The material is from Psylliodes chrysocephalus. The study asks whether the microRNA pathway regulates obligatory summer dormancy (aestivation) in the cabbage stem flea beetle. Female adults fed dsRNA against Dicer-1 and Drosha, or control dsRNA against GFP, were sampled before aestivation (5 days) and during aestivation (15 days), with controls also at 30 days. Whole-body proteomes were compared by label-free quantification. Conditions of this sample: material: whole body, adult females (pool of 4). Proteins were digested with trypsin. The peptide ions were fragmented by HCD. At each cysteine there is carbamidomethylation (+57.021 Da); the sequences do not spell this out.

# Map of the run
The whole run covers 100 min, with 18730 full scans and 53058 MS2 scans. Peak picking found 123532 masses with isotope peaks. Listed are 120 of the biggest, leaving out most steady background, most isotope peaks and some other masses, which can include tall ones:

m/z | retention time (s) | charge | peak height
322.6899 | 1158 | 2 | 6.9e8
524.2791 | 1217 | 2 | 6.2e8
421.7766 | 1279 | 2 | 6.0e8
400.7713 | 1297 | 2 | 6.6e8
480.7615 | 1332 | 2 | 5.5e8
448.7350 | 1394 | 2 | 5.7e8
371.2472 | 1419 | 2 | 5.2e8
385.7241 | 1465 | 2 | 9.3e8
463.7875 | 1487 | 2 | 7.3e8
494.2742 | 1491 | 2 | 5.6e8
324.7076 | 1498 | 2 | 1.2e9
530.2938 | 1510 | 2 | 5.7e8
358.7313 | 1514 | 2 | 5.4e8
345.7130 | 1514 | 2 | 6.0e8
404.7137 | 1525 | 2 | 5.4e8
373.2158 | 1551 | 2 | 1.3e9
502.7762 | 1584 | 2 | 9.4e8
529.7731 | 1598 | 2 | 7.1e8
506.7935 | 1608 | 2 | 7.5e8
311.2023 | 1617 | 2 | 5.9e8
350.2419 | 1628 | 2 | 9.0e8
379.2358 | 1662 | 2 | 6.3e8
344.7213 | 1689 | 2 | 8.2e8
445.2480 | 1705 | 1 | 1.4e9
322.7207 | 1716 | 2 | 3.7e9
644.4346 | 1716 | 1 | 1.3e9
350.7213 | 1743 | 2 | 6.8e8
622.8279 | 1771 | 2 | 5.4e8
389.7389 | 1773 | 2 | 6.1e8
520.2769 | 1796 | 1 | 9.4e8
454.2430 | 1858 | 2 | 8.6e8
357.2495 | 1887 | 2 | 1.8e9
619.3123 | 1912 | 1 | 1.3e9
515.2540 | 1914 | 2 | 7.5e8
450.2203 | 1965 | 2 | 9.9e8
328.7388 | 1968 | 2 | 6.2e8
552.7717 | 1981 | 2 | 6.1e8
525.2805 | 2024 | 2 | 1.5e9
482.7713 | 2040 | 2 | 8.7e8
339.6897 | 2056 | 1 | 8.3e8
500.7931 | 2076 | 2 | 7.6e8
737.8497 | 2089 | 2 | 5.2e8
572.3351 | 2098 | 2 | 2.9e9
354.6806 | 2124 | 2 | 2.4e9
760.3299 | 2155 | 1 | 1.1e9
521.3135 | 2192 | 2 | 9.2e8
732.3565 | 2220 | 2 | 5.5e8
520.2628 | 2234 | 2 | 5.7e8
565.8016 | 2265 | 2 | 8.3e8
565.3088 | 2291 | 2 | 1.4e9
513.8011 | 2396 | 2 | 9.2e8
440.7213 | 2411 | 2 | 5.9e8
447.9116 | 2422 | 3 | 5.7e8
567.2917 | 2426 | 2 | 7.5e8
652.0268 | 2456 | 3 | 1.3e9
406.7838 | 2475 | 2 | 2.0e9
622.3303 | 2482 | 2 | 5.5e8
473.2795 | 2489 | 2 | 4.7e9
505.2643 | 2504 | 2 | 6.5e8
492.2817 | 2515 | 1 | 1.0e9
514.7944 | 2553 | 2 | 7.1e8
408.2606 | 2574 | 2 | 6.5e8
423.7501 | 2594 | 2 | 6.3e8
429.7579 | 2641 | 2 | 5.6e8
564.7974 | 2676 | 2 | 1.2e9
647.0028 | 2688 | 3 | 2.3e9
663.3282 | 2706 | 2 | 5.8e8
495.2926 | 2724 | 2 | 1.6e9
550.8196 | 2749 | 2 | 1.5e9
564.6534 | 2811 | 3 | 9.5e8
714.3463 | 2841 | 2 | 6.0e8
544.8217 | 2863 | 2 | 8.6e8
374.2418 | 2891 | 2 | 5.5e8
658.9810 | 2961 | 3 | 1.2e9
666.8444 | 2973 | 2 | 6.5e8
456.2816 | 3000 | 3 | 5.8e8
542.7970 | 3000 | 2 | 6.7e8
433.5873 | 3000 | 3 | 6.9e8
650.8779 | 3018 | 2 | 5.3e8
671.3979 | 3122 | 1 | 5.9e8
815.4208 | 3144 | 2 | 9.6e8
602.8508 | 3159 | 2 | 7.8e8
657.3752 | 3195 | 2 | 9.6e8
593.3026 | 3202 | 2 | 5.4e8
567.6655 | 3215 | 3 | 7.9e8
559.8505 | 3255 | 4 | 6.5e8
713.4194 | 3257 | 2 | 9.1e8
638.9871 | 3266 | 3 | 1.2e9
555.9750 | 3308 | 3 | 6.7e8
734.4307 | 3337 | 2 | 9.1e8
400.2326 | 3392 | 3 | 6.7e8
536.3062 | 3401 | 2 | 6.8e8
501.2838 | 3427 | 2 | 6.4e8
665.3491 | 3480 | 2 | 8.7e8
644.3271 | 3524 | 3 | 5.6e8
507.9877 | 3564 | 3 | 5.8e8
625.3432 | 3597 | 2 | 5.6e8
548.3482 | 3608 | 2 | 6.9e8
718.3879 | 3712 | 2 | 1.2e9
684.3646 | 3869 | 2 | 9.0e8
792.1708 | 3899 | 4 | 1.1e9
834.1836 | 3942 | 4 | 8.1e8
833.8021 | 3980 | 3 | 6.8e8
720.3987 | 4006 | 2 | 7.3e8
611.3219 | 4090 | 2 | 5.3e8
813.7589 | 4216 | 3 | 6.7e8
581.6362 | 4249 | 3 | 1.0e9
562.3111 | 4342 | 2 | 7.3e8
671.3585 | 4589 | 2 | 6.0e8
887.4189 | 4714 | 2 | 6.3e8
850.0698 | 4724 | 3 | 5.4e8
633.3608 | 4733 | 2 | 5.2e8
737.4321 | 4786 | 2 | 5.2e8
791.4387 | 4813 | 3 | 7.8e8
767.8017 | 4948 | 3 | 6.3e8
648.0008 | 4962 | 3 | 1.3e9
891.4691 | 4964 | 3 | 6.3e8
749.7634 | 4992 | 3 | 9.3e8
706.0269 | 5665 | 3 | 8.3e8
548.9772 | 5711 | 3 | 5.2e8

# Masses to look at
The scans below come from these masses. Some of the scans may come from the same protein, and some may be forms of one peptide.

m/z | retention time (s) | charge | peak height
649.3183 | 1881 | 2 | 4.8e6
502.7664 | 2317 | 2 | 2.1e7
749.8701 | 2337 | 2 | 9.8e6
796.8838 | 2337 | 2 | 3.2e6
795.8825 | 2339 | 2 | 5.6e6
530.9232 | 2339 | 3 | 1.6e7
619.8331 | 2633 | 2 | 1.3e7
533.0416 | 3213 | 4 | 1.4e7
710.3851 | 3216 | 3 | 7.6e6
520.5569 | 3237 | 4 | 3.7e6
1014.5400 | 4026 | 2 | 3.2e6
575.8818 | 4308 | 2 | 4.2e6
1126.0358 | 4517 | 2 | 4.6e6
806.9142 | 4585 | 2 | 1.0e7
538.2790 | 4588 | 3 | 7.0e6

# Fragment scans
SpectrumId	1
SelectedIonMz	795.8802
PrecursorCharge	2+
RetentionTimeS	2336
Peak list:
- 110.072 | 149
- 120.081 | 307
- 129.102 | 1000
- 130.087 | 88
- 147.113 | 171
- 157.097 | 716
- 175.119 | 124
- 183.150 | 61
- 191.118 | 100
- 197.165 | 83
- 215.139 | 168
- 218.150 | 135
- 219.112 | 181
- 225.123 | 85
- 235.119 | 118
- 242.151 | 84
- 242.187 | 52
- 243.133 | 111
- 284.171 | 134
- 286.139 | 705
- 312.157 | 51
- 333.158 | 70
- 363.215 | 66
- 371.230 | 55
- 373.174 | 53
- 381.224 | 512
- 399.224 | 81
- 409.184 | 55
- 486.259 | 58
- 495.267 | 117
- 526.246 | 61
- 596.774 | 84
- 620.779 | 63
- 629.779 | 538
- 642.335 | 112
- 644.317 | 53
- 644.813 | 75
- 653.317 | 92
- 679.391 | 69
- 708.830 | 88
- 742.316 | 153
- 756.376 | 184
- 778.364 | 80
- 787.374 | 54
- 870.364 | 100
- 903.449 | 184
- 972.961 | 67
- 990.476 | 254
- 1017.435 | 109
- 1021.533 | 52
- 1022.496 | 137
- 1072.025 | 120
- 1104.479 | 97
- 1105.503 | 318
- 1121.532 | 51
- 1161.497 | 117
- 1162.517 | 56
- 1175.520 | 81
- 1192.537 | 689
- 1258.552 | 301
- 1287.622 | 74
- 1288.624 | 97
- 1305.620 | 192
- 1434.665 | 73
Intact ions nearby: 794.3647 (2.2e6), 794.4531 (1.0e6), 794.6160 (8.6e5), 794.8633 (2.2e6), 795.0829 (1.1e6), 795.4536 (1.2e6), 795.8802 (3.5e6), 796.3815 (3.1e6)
Best candidate: GVELSDSFNFNPHK
Probability correct: 0.99
Interpreted peaks:
imm H: 110.07
imm F: 120.08
a2: 129.10
y1-NH3: 130.09
y1: 147.11
b2: 157.10
EL-CO internal: 215.14
EL-H2O internal: 225.12
PH internal: 235.12
EL internal: 243.13
y2: 284.17
b3: 286.14
y3-H2O: 363.22
a4: 371.23
y3: 381.22
b4: 399.22
FNF internal: 409.18
b5: 486.26
y4: 495.27
y10²⁺: 596.77
y5: 642.34
y11²⁺: 653.32
y12-H2O²⁺: 708.83
y6: 756.38
p-NH3²⁺: 787.37
y7: 903.45
y8: 990.48
y9: 1105.50
y10-NH3: 1175.52
y10: 1192.54
y11: 1305.62
y12: 1434.67
Probable co-eluting peptide: FANPGSFQSEYGMR, charge 2, m/z 795.85; its peaks: y1 175.12, b2 219.11, b3 333.16, y4 526.25, y6 742.32, y9 1104.48, y10 1161.50, y11 1258.55

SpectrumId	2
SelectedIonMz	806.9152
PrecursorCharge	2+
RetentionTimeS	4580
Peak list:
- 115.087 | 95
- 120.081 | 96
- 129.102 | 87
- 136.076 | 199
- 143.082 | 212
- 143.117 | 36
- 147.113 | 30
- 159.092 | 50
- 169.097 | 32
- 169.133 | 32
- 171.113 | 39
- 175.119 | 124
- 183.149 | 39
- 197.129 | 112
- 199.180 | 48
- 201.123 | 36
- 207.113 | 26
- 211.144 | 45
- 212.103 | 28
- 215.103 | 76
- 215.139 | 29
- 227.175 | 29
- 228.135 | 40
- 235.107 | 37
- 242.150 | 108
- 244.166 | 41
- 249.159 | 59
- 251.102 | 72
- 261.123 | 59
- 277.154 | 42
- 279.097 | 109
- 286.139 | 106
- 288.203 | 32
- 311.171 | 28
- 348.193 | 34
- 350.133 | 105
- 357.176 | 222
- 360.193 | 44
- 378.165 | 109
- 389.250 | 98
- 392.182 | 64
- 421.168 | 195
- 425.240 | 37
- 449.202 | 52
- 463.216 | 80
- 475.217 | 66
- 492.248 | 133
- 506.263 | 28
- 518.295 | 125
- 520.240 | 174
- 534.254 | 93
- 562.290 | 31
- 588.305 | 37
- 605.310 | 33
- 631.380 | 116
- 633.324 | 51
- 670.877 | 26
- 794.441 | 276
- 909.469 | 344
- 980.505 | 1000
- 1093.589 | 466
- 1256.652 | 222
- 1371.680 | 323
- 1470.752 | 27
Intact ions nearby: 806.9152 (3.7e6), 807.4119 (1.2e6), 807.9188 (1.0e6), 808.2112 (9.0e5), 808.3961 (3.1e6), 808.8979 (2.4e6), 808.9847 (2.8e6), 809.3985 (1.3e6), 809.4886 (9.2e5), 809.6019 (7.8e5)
Best candidate: AAVDYIADYIETIR
Probability correct: 0.99
Interpreted peaks:
a2: 115.09
imm Y: 136.08
b2: 143.08
AV-CO internal: 143.12
AV internal: 171.11
y1: 175.12
TI-H2O internal: 197.13
VD internal: 215.10
TI internal: 215.14
b3: 242.15
YI-CO internal: 249.16
DY-CO internal: 251.10
YI internal: 277.15
DY internal: 279.10
AVD internal: 286.14
y2: 288.20
YIA internal: 348.19
ADY internal: 350.13
b4: 357.18
VDY internal: 378.17
y3: 389.25
DYI internal: 392.18
AVDY internal: 449.20
DYIA internal: 463.22
a5: 492.25
y4: 518.30
b5: 520.24
y5: 631.38
b6: 633.32
y6: 794.44
y7: 909.47
y8: 980.51
y9: 1093.59
y10: 1256.65
y11: 1371.68
y12: 1470.75

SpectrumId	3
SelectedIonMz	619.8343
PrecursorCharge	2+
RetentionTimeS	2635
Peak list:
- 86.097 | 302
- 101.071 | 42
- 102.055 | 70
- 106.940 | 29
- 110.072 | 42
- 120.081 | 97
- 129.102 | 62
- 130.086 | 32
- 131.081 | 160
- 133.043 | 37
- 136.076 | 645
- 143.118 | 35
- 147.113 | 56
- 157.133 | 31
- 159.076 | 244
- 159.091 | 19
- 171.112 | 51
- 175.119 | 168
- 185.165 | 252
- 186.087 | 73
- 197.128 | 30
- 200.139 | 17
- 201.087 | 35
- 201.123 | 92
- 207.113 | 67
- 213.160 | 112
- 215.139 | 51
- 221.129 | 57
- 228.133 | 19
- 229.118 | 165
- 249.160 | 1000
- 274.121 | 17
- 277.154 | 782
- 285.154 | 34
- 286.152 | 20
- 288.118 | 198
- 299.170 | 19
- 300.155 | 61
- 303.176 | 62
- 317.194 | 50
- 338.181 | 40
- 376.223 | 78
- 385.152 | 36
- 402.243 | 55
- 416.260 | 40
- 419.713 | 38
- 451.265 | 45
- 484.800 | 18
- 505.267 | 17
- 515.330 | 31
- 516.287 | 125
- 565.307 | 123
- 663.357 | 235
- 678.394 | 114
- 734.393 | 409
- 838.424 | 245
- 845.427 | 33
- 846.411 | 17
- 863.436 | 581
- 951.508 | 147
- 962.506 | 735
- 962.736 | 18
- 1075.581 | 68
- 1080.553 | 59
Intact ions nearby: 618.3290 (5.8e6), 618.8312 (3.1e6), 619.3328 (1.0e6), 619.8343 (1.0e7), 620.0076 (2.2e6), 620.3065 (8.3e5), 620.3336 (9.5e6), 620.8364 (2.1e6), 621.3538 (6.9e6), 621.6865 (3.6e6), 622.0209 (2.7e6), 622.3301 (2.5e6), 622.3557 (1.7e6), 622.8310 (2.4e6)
Best candidate: YLVEAFNVQR
Probability correct: 0.90
Interpreted peaks:
imm L/I: 86.10
imm Q: 101.07
imm E: 102.06
imm F: 120.08
imm Y: 136.08
y1: 175.12
LV-CO internal: 185.17
VQ-CO internal: 200.14
EA internal: 201.09
VE-CO internal: 201.12
LV internal: 213.16
VQ internal: 228.13
VE internal: 229.12
a2: 249.16
b2: 277.15
y2-NH3: 286.15
VEA internal: 300.16
y2: 303.18
b3: 376.22
y3: 402.24
b4: 505.27
y4: 516.29
y5: 663.36
y6: 734.39
y7-H2O: 845.43
y7-NH3: 846.41
y7: 863.44
y8: 962.51
y9: 1075.58

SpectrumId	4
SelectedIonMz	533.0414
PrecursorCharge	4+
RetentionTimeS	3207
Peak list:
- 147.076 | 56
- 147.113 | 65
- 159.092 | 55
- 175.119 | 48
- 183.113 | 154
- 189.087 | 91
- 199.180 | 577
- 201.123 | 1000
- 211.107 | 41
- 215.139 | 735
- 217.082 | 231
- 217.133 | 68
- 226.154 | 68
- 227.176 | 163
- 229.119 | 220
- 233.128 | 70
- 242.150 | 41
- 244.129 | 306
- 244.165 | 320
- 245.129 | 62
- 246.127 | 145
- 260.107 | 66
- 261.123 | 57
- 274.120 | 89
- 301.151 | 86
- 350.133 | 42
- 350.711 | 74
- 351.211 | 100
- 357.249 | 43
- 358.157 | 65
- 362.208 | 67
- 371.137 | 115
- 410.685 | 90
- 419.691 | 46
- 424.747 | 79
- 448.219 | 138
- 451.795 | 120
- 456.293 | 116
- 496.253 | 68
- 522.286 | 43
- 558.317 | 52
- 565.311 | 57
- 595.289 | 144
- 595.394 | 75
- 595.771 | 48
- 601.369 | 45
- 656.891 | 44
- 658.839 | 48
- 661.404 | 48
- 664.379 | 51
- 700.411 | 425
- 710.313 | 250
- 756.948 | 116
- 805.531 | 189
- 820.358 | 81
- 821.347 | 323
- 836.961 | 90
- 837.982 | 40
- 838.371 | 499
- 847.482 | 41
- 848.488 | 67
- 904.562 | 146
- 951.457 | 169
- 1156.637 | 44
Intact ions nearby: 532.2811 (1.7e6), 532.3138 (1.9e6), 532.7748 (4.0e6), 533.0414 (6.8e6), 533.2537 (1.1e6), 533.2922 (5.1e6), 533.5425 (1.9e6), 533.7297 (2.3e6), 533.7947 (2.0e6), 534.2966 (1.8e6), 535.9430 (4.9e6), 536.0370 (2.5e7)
Best candidate: DLEVCLSGTHLPHTVLLPK
Probability correct: 0.99
Interpreted peaks:
y1: 147.11
a2: 201.12
b2-H2O: 211.11
y2-H2O: 226.15
b2: 229.12
y2: 244.17
y3: 357.25
b3: 358.16
y15³⁺: 558.32
y12²⁺: 656.89
PHTVLL internal: 661.40
y13²⁺: 700.41
y14²⁺: 756.95
y15²⁺: 836.96
y8: 904.56

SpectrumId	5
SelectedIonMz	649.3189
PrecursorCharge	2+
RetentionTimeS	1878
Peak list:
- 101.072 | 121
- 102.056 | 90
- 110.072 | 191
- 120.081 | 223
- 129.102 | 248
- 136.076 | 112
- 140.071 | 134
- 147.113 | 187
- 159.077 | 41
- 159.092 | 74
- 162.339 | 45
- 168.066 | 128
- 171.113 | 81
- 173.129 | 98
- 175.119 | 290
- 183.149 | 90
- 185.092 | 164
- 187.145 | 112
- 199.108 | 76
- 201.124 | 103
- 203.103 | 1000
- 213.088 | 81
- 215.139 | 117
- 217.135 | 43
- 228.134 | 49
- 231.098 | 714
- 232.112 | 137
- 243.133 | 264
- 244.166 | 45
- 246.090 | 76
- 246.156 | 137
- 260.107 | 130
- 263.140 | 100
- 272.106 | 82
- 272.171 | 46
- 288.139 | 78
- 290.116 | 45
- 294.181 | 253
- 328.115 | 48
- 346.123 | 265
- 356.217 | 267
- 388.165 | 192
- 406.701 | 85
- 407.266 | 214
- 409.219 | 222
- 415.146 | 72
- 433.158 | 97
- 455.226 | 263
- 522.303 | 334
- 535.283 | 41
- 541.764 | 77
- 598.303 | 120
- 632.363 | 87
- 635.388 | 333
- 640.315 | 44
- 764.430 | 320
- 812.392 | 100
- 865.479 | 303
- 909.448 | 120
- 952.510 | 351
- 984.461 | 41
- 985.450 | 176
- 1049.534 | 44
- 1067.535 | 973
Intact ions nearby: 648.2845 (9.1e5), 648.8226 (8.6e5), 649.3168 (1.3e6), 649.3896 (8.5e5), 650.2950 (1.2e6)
Best candidate: TEDSTEILYAR
Probability correct: 0.99
Interpreted peaks:
imm E: 102.06
imm Y: 136.08
y1: 175.12
a2: 203.10
b2-H2O: 213.09
EI-CO internal: 215.14
b2: 231.10
EI internal: 243.13
y2: 246.16
b3-H2O: 328.12
b3: 346.12
EIL internal: 356.22
y3: 409.22
b4-H2O: 415.15
b4: 433.16
y4: 522.30
y5: 635.39
p-H2O²⁺: 640.32
y6: 764.43
y7: 865.48
y8: 952.51
y9-H2O: 1049.53
y9: 1067.54

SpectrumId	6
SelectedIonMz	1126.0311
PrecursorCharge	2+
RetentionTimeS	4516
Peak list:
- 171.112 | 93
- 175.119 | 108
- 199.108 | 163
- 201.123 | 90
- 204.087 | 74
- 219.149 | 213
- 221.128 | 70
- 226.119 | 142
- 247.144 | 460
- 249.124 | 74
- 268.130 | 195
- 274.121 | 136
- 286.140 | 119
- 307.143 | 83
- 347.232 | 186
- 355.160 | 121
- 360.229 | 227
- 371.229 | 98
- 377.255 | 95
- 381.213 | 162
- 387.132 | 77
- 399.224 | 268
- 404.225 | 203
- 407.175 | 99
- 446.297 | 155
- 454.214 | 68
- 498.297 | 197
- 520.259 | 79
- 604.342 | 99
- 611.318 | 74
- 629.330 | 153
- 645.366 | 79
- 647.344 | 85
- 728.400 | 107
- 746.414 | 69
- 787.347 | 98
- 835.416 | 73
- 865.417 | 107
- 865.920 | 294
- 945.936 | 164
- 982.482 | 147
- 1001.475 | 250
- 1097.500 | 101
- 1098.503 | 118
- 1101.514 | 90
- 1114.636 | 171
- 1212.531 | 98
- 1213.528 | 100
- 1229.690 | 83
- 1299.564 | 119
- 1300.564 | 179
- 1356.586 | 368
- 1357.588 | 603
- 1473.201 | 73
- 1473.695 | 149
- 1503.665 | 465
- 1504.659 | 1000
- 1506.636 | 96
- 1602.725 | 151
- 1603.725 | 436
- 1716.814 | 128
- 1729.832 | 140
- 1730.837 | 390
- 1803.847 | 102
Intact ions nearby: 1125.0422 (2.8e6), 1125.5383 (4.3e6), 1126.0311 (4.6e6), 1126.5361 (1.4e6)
Best candidate: FTPTSLVFGSDDFCASIGATR at M+2
Probability correct: 0.99
Interpreted peaks:
y1: 175.12
a2: 221.13
b2: 249.12
PTS-H2O internal: 268.13
PTS internal: 286.14
LVF internal: 360.23
PTSL internal: 399.22
y4: 404.23
y6: 604.34
b6-H2O: 629.33
PTSLVF internal: 645.37
b6: 647.34
b7-H2O: 728.40
b7: 746.41
y8: 835.42
y9: 982.48
y10: 1097.50
y10+i: 1098.50
y11: 1212.53
y11+i: 1213.53
y12: 1299.56
y12+i: 1300.56
y13: 1356.59
y13+i: 1357.59
y14: 1503.67
y14+i: 1504.66
y15: 1602.73
y15+i: 1603.73

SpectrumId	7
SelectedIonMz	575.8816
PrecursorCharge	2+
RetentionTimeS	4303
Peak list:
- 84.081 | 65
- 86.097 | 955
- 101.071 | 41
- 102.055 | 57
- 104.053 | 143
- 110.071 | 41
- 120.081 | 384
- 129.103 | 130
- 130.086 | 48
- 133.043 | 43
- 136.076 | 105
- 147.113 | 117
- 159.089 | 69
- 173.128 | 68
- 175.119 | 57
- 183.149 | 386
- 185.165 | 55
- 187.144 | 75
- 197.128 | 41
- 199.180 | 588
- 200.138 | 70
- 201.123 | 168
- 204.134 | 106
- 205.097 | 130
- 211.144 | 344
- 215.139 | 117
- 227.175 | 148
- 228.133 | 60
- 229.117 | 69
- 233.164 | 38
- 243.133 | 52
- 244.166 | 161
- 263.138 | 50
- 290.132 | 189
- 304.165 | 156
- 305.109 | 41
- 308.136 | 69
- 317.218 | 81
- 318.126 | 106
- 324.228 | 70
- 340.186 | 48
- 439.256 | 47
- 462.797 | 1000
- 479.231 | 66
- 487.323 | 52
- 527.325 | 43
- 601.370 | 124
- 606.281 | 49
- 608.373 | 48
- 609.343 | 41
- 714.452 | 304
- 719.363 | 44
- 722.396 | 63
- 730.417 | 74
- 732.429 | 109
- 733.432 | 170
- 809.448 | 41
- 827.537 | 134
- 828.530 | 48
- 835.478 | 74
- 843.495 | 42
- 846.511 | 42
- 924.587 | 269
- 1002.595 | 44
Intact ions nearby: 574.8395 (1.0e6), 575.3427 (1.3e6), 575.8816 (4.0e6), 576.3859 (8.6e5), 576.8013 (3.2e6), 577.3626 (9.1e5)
Best candidate: LIPLINGILGK
Probability correct: 0.99
Interpreted peaks:
imm K-NH3: 84.08
imm L/I: 86.10
y1-H2O: 129.10
y1-NH3: 130.09
y1: 147.11
IP-CO internal: 183.15
a2: 199.18
IN-CO internal: 200.14
y2: 204.13
IP internal: 211.14
b2: 227.18
IN internal: 228.13
y5²⁺: 244.17
y3: 317.22
b3: 324.23
y9²⁺: 462.80
y5: 487.32
y6: 601.37
PLINGI internal: 608.37
y7: 714.45
y8: 827.54
y9: 924.59

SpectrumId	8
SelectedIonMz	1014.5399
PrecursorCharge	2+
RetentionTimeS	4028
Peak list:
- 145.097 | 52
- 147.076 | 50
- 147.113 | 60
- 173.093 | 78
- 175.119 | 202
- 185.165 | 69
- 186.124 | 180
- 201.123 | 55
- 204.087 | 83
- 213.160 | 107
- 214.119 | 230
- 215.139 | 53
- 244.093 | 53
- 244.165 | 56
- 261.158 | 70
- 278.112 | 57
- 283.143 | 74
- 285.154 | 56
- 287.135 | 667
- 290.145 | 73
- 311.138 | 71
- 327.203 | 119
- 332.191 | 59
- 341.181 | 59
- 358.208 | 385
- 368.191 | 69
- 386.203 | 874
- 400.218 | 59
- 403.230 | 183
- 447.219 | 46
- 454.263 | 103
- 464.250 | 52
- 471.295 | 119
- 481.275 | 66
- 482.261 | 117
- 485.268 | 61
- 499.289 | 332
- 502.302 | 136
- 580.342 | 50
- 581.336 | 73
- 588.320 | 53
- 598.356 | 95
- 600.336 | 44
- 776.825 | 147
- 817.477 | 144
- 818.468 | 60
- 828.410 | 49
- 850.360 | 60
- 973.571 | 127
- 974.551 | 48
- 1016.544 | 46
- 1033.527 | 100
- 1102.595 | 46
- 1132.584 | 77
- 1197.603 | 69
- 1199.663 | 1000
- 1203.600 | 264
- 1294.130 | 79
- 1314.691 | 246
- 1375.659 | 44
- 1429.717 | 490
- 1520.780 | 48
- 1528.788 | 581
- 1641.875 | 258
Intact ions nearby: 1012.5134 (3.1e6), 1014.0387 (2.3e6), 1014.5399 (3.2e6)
Best candidate: TANVIVDDPEGVTTLVIDR at M+1
Probability correct: 0.99
Interpreted peaks:
a2: 145.10
b2: 173.09
y1: 175.12
VI-CO internal: 185.17
NV-CO internal: 186.12
VT internal: 201.12
VI internal: 213.16
NV internal: 214.12
TL internal: 215.14
ANV internal: 285.15
b3: 287.14
y2: 290.15
NVI internal: 327.20
a4: 358.21
b4-H2O: 368.19
b4: 386.20
y3: 403.23
a5: 471.30
b5-H2O: 481.28
b5-NH3: 482.26
y4-NH3: 485.27
b5: 499.29
y4: 502.30
b6-H2O: 580.34
b6: 598.36
y11²⁺: 600.34
y7: 817.48
b8: 828.41
y9: 973.57
y11: 1199.66
y12: 1314.69
y13: 1429.72
y14: 1528.79
y15: 1641.88

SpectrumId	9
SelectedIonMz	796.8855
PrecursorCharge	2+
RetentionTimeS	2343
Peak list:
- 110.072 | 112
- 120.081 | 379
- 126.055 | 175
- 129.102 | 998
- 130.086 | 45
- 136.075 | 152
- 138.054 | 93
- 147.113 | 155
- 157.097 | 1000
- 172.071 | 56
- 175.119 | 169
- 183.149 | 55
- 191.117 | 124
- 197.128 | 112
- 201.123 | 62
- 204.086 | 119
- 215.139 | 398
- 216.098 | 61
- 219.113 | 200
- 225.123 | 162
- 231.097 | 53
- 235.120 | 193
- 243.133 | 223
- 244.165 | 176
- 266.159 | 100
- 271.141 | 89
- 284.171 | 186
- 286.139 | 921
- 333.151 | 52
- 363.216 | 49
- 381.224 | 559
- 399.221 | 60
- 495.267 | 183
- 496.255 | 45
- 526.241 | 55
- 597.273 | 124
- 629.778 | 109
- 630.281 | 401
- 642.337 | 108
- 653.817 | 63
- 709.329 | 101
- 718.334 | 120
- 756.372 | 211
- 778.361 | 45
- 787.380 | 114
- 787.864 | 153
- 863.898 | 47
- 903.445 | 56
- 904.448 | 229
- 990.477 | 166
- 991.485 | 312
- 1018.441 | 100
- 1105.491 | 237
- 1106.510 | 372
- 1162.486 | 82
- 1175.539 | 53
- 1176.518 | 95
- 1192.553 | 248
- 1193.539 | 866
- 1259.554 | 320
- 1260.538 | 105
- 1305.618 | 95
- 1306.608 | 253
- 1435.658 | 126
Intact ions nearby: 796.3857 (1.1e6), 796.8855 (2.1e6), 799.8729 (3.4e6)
Best candidate: GVELSDSFNFNPHK at M+2
Probability correct: 0.99
Interpreted peaks:
imm H: 110.07
imm F: 120.08
a2: 129.10
y1-NH3: 130.09
y1: 147.11
b2: 157.10
LS internal: 201.12
EL-CO internal: 215.14
EL-H2O internal: 225.12
PH internal: 235.12
EL internal: 243.13
y2-H2O: 266.16
y2: 284.17
b3: 286.14
y3-H2O: 363.22
y3: 381.22
b4: 399.22
y4: 495.27
y5: 642.34
y12-NH3²⁺: 709.33
y6: 756.37
y7: 903.45
y7+i: 904.45
y8: 990.48
y8+i: 991.49
y11: 1305.62

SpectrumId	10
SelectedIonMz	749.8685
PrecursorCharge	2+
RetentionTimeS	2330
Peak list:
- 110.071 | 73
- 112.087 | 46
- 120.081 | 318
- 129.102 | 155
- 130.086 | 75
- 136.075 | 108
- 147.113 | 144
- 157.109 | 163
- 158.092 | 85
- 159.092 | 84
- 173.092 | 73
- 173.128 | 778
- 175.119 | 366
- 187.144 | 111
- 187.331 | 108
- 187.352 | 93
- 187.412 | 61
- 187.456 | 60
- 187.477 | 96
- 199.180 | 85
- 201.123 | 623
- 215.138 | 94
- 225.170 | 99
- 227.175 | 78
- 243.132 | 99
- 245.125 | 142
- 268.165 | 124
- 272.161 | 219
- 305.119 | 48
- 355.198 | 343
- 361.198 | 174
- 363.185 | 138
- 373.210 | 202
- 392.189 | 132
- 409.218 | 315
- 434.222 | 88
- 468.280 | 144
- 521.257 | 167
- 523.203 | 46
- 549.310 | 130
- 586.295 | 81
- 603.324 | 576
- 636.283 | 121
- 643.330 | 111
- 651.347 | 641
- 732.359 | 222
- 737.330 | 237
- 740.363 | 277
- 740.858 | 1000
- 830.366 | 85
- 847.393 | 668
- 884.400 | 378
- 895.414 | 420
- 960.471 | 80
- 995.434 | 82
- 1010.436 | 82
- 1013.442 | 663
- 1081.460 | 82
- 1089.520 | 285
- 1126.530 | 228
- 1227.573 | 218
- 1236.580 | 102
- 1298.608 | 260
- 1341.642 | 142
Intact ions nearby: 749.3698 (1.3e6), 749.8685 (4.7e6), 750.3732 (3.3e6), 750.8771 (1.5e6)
Best candidate: SIATIEFTDSASEK
Probability correct: 0.99
Interpreted peaks:
imm F: 120.08
y1-H2O: 129.10
y1-NH3: 130.09
y1: 147.11
AT internal: 173.09
a2: 173.13
TI-CO internal: 187.14
b2: 201.12
TI internal: 215.14
IE internal: 243.13
b3: 272.16
b4-H2O: 355.20
y3: 363.19
b4: 373.21
y4: 434.22
b5-H2O: 468.28
y5: 521.26
y6: 636.28
y7: 737.33
p-H2O²⁺: 740.86
y8: 884.40
b9-H2O: 960.47
y9-H2O: 995.43
y9: 1013.44
y10: 1126.53
y11: 1227.57
y12: 1298.61

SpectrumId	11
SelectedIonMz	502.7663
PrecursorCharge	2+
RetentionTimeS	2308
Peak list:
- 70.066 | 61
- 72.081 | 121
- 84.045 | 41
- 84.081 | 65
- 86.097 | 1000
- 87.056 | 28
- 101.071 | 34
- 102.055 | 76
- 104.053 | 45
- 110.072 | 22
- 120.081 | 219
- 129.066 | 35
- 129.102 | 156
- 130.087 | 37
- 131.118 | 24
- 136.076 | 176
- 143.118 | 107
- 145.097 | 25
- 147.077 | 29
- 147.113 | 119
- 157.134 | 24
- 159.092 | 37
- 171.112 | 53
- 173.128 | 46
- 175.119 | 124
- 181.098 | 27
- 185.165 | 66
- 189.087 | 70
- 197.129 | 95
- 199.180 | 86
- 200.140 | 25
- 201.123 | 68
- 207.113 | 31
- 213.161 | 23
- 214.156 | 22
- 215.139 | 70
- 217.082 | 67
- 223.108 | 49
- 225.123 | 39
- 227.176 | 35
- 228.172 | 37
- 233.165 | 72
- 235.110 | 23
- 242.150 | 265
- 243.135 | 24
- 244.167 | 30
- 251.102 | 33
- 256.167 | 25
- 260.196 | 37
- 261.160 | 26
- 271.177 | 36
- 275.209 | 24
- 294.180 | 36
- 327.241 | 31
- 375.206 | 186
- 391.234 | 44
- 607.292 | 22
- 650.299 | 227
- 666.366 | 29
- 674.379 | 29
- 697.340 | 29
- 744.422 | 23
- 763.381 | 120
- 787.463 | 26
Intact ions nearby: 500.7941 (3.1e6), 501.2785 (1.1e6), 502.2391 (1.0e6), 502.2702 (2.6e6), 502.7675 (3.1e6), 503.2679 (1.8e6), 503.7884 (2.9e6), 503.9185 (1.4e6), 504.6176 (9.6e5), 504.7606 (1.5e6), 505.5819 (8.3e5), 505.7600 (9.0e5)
Best candidate: AGLLGSMPMK
Probability correct: 0.99
Interpreted peaks:
imm P: 70.07
imm K-NH3: 84.08
imm L/I: 86.10
a2: 101.07
imm M: 104.05
b2: 129.07
y1-H2O: 129.10
y1-NH3: 130.09
GL-CO internal: 143.12
y1: 147.11
GL internal: 171.11
LL-CO internal: 199.18
a3: 214.16
LL internal: 227.18
b3: 242.15
y3: 375.21
y6: 650.30
y7: 763.38

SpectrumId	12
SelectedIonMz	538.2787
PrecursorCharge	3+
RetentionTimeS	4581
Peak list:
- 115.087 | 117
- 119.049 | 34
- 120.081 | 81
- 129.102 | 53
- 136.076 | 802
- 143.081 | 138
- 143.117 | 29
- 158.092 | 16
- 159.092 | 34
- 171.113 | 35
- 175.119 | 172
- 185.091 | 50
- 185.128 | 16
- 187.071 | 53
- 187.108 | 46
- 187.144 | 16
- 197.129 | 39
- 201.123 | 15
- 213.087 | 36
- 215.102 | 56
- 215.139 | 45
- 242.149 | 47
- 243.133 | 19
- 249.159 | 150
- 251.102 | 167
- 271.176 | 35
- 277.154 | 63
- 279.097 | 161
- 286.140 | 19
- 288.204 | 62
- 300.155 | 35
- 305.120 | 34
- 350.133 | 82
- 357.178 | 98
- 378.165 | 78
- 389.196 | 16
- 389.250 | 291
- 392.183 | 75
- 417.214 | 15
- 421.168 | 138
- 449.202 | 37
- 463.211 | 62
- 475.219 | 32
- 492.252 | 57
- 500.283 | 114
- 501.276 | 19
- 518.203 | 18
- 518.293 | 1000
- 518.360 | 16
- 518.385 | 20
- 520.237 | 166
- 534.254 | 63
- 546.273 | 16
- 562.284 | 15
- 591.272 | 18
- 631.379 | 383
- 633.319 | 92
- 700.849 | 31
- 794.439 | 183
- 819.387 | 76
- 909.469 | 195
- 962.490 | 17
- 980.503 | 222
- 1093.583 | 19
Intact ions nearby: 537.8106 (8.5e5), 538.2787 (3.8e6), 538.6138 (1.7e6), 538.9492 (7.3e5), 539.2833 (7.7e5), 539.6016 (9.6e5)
The same neutral mass as scan 2, in a different charge state and at about the same time. The peaks in common include scan 2's y2, y3, y4, y5, y6, y7, y8 and y9.
Best candidate: AAVDYIADYIETIR
Probability correct: 0.99
Interpreted peaks:
a2: 115.09
imm Y: 136.08
b2: 143.08
AV-CO internal: 143.12
y1-NH3: 158.09
AV internal: 171.11
y1: 175.12
IA internal: 185.13
AD internal: 187.07
VD-CO internal: 187.11
TI-CO internal: 187.14
TI-H2O internal: 197.13
VD internal: 215.10
TI internal: 215.14
b3: 242.15
IE internal: 243.13
YI-CO internal: 249.16
DY-CO internal: 251.10
y2-NH3: 271.18
YI internal: 277.15
DY internal: 279.10
AVD internal: 286.14
y2: 288.20
IAD internal: 300.16
ADY internal: 350.13
b4: 357.18
VDY internal: 378.17
y3: 389.25
DYI internal: 392.18
AVDY internal: 449.20
y4-H2O: 500.28
y4: 518.29
b5: 520.24
y5: 631.38
b6: 633.32
y6: 794.44
b8: 819.39
y7: 909.47
y8-H2O: 962.49
y8: 980.50
y9: 1093.58

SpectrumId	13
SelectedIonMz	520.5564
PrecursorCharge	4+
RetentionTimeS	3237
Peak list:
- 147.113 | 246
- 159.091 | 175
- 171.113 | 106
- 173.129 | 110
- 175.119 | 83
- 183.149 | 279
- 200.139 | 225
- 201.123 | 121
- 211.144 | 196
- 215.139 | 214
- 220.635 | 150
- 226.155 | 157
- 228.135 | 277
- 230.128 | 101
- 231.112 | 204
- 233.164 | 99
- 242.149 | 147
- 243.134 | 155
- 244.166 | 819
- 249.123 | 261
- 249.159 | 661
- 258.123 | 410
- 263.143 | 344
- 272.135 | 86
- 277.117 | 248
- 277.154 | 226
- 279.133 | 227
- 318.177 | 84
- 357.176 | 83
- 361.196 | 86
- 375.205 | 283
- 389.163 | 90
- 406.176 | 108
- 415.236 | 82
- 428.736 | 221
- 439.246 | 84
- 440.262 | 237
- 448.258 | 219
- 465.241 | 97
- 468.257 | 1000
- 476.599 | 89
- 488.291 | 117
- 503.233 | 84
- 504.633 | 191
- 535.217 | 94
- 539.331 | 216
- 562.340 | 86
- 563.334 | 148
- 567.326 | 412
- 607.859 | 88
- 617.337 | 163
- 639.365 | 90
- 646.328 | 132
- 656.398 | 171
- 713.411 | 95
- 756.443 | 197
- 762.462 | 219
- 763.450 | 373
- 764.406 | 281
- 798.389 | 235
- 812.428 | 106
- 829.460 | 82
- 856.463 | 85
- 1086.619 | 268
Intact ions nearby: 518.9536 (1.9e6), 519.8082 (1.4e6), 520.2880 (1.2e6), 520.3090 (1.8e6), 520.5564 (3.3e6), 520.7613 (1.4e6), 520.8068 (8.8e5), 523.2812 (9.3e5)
Best candidate: DRPVVPTVKPGYLGELLPK at M+1
Probability correct: 0.90
Interpreted peaks:
y1: 147.11
y2-H2O: 226.16
y2: 244.17
b2: 272.14
a4: 440.26
b4: 468.26
y14³⁺: 504.63
a5: 539.33
b5: 567.33
y11²⁺: 607.86
y6: 656.40
y14²⁺: 756.44
y10: 1086.62

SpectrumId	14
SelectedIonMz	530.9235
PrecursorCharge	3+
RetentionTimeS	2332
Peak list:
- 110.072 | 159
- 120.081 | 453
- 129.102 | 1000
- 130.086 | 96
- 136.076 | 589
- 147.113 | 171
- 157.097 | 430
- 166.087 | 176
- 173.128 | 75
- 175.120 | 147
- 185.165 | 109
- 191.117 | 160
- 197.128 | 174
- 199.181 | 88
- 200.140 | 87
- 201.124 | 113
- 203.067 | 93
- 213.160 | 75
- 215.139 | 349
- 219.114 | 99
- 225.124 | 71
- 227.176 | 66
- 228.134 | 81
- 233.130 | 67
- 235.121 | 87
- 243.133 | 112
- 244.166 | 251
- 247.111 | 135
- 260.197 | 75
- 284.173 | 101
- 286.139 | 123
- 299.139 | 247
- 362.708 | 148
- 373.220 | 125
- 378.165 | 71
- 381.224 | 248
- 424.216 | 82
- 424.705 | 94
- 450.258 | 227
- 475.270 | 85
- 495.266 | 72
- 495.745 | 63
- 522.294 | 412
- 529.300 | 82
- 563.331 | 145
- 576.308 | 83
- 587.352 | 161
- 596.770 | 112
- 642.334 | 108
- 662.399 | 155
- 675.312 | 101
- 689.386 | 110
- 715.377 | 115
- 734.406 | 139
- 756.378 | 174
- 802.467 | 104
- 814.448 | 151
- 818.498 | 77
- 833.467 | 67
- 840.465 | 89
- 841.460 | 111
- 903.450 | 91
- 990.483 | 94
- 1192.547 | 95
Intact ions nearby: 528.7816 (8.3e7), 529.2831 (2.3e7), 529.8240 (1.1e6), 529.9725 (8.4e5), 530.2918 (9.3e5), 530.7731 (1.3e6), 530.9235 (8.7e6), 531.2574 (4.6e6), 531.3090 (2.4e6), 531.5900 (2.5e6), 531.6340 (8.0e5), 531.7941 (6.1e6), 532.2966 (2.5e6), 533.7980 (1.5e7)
The same neutral mass as scan 1, in a different charge state and at about the same time. Recurring here: scan 1's y3, y4, y5, y6, y7, y8, y10 and y10²⁺.
Best candidate: GVELSDSFNFNPHK
Probability correct: 0.99
Interpreted peaks:
imm H: 110.07
imm F: 120.08
a2: 129.10
y1-NH3: 130.09
y1: 147.11
b2: 157.10
y3²⁺: 191.12
y2: 284.17
b3: 286.14
y3: 381.22
y4: 495.27
y8²⁺: 495.75
y10²⁺: 596.77
y5: 642.33
y6: 756.38
y7: 903.45
y8: 990.48
y10: 1192.55

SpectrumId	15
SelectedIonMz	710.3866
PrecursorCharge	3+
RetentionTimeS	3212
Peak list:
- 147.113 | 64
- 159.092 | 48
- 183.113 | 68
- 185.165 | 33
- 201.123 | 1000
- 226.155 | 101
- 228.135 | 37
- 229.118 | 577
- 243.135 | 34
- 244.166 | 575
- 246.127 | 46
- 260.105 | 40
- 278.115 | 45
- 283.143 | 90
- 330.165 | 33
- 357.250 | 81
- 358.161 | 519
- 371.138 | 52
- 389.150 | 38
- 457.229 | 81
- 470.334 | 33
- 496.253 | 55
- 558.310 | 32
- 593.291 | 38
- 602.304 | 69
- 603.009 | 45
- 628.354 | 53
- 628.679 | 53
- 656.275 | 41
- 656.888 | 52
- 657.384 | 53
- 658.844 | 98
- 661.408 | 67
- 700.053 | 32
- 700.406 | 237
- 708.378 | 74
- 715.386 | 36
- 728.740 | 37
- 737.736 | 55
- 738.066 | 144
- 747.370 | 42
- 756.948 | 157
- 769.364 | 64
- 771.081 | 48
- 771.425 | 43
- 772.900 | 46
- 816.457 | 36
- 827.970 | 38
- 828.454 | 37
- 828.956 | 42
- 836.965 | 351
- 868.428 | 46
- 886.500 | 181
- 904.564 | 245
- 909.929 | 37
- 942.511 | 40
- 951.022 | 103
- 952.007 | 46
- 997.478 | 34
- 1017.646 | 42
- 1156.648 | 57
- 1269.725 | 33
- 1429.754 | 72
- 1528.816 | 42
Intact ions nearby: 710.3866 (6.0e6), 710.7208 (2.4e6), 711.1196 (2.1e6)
Same neutral mass as scan 4, at another charge and at about the same time. The peaks in common include scan 4's y1, y2, y3, y8, y12²⁺, y13²⁺, y14²⁺ and y15²⁺.
Best candidate: DLEVCLSGTHLPHTVLLPK
Probability correct: 0.99
Interpreted peaks:
y1: 147.11
a2: 201.12
y2-H2O: 226.16
b2: 229.12
LE internal: 243.14
y2: 244.17
VC internal: 260.11
a3: 330.17
y3: 357.25
b3: 358.16
EVC-H2O internal: 371.14
EVC internal: 389.15
b4: 457.23
y4: 470.33
y12²⁺: 656.89
y12²⁺+i: 657.38
PHTVLL internal: 661.41
y13²⁺: 700.41
y14²⁺: 756.95
y15-NH3²⁺: 828.45
y15-NH3²⁺+i: 828.96
y15²⁺: 836.97
y16²⁺: 886.50
y8: 904.56
y17-NH3²⁺: 942.51
y17²⁺: 951.02
y9: 1017.65

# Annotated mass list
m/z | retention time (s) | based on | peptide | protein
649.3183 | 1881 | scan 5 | TEDSTEILYAR | Citramalyl-CoA lyase, mitochondrial (A0A9P0D300)
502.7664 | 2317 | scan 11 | AGLLGSMPMK | Dopa decarboxylase (A0A9P0D2E0)
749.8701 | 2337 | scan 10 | SIATIEFTDSASEK | Dopa decarboxylase (A0A9P0D2E0)
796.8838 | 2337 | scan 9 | GVELSDSFNFNPHK at M+2 | Dopa decarboxylase (A0A9P0D2E0)
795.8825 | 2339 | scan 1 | GVELSDSFNFNPHK | Dopa decarboxylase (A0A9P0D2E0)
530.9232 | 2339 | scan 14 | GVELSDSFNFNPHK | Dopa decarboxylase (A0A9P0D2E0)
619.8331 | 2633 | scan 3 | YLVEAFNVQR | Dopa decarboxylase (A0A9P0D2E0)
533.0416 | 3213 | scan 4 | DLEVCLSGTHLPHTVLLPK | Citramalyl-CoA lyase, mitochondrial (A0A9P0D300)
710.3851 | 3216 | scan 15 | DLEVCLSGTHLPHTVLLPK | Citramalyl-CoA lyase, mitochondrial (A0A9P0D300)
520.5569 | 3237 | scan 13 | DRPVVPTVKPGYLGELLPK at M+1 | Dopa decarboxylase (A0A9P0D2E0)
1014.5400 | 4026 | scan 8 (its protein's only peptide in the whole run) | TANVIVDDPEGVTTLVIDR at M+1 | cGMP-dependent protein kinase (A0A9P0D0T9) (rests on one peptide)
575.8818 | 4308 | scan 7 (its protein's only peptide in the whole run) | LIPLINGILGK | Peroxisomal biogenesis factor 3 (A0A9P0G738) (rests on one peptide)
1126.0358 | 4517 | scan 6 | FTPTSLVFGSDDFCASIGATR at M+2 | Citramalyl-CoA lyase, mitochondrial (A0A9P0D300)
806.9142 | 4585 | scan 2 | AAVDYIADYIETIR | Dopa decarboxylase (A0A9P0D2E0)
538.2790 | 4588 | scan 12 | AAVDYIADYIETIR | Dopa decarboxylase (A0A9P0D2E0)

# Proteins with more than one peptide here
- Scans 1, 2, 3, 9, 10, 11, 12, 13 and 14: 6 peptides of Dopa decarboxylase (PSYICH_LOCUS9323, A0A9P0D2E0). These scans cover residues 12-44, 198-207, 290-303, 321-330 and 488-501 of its 508 residues.
- Scans 4, 5, 6 and 15: 3 peptides of Citramalyl-CoA lyase, mitochondrial (PSYICH_LOCUS10455, A0A9P0D300). These scans cover residues 108-126 and 181-212 of its 328 residues.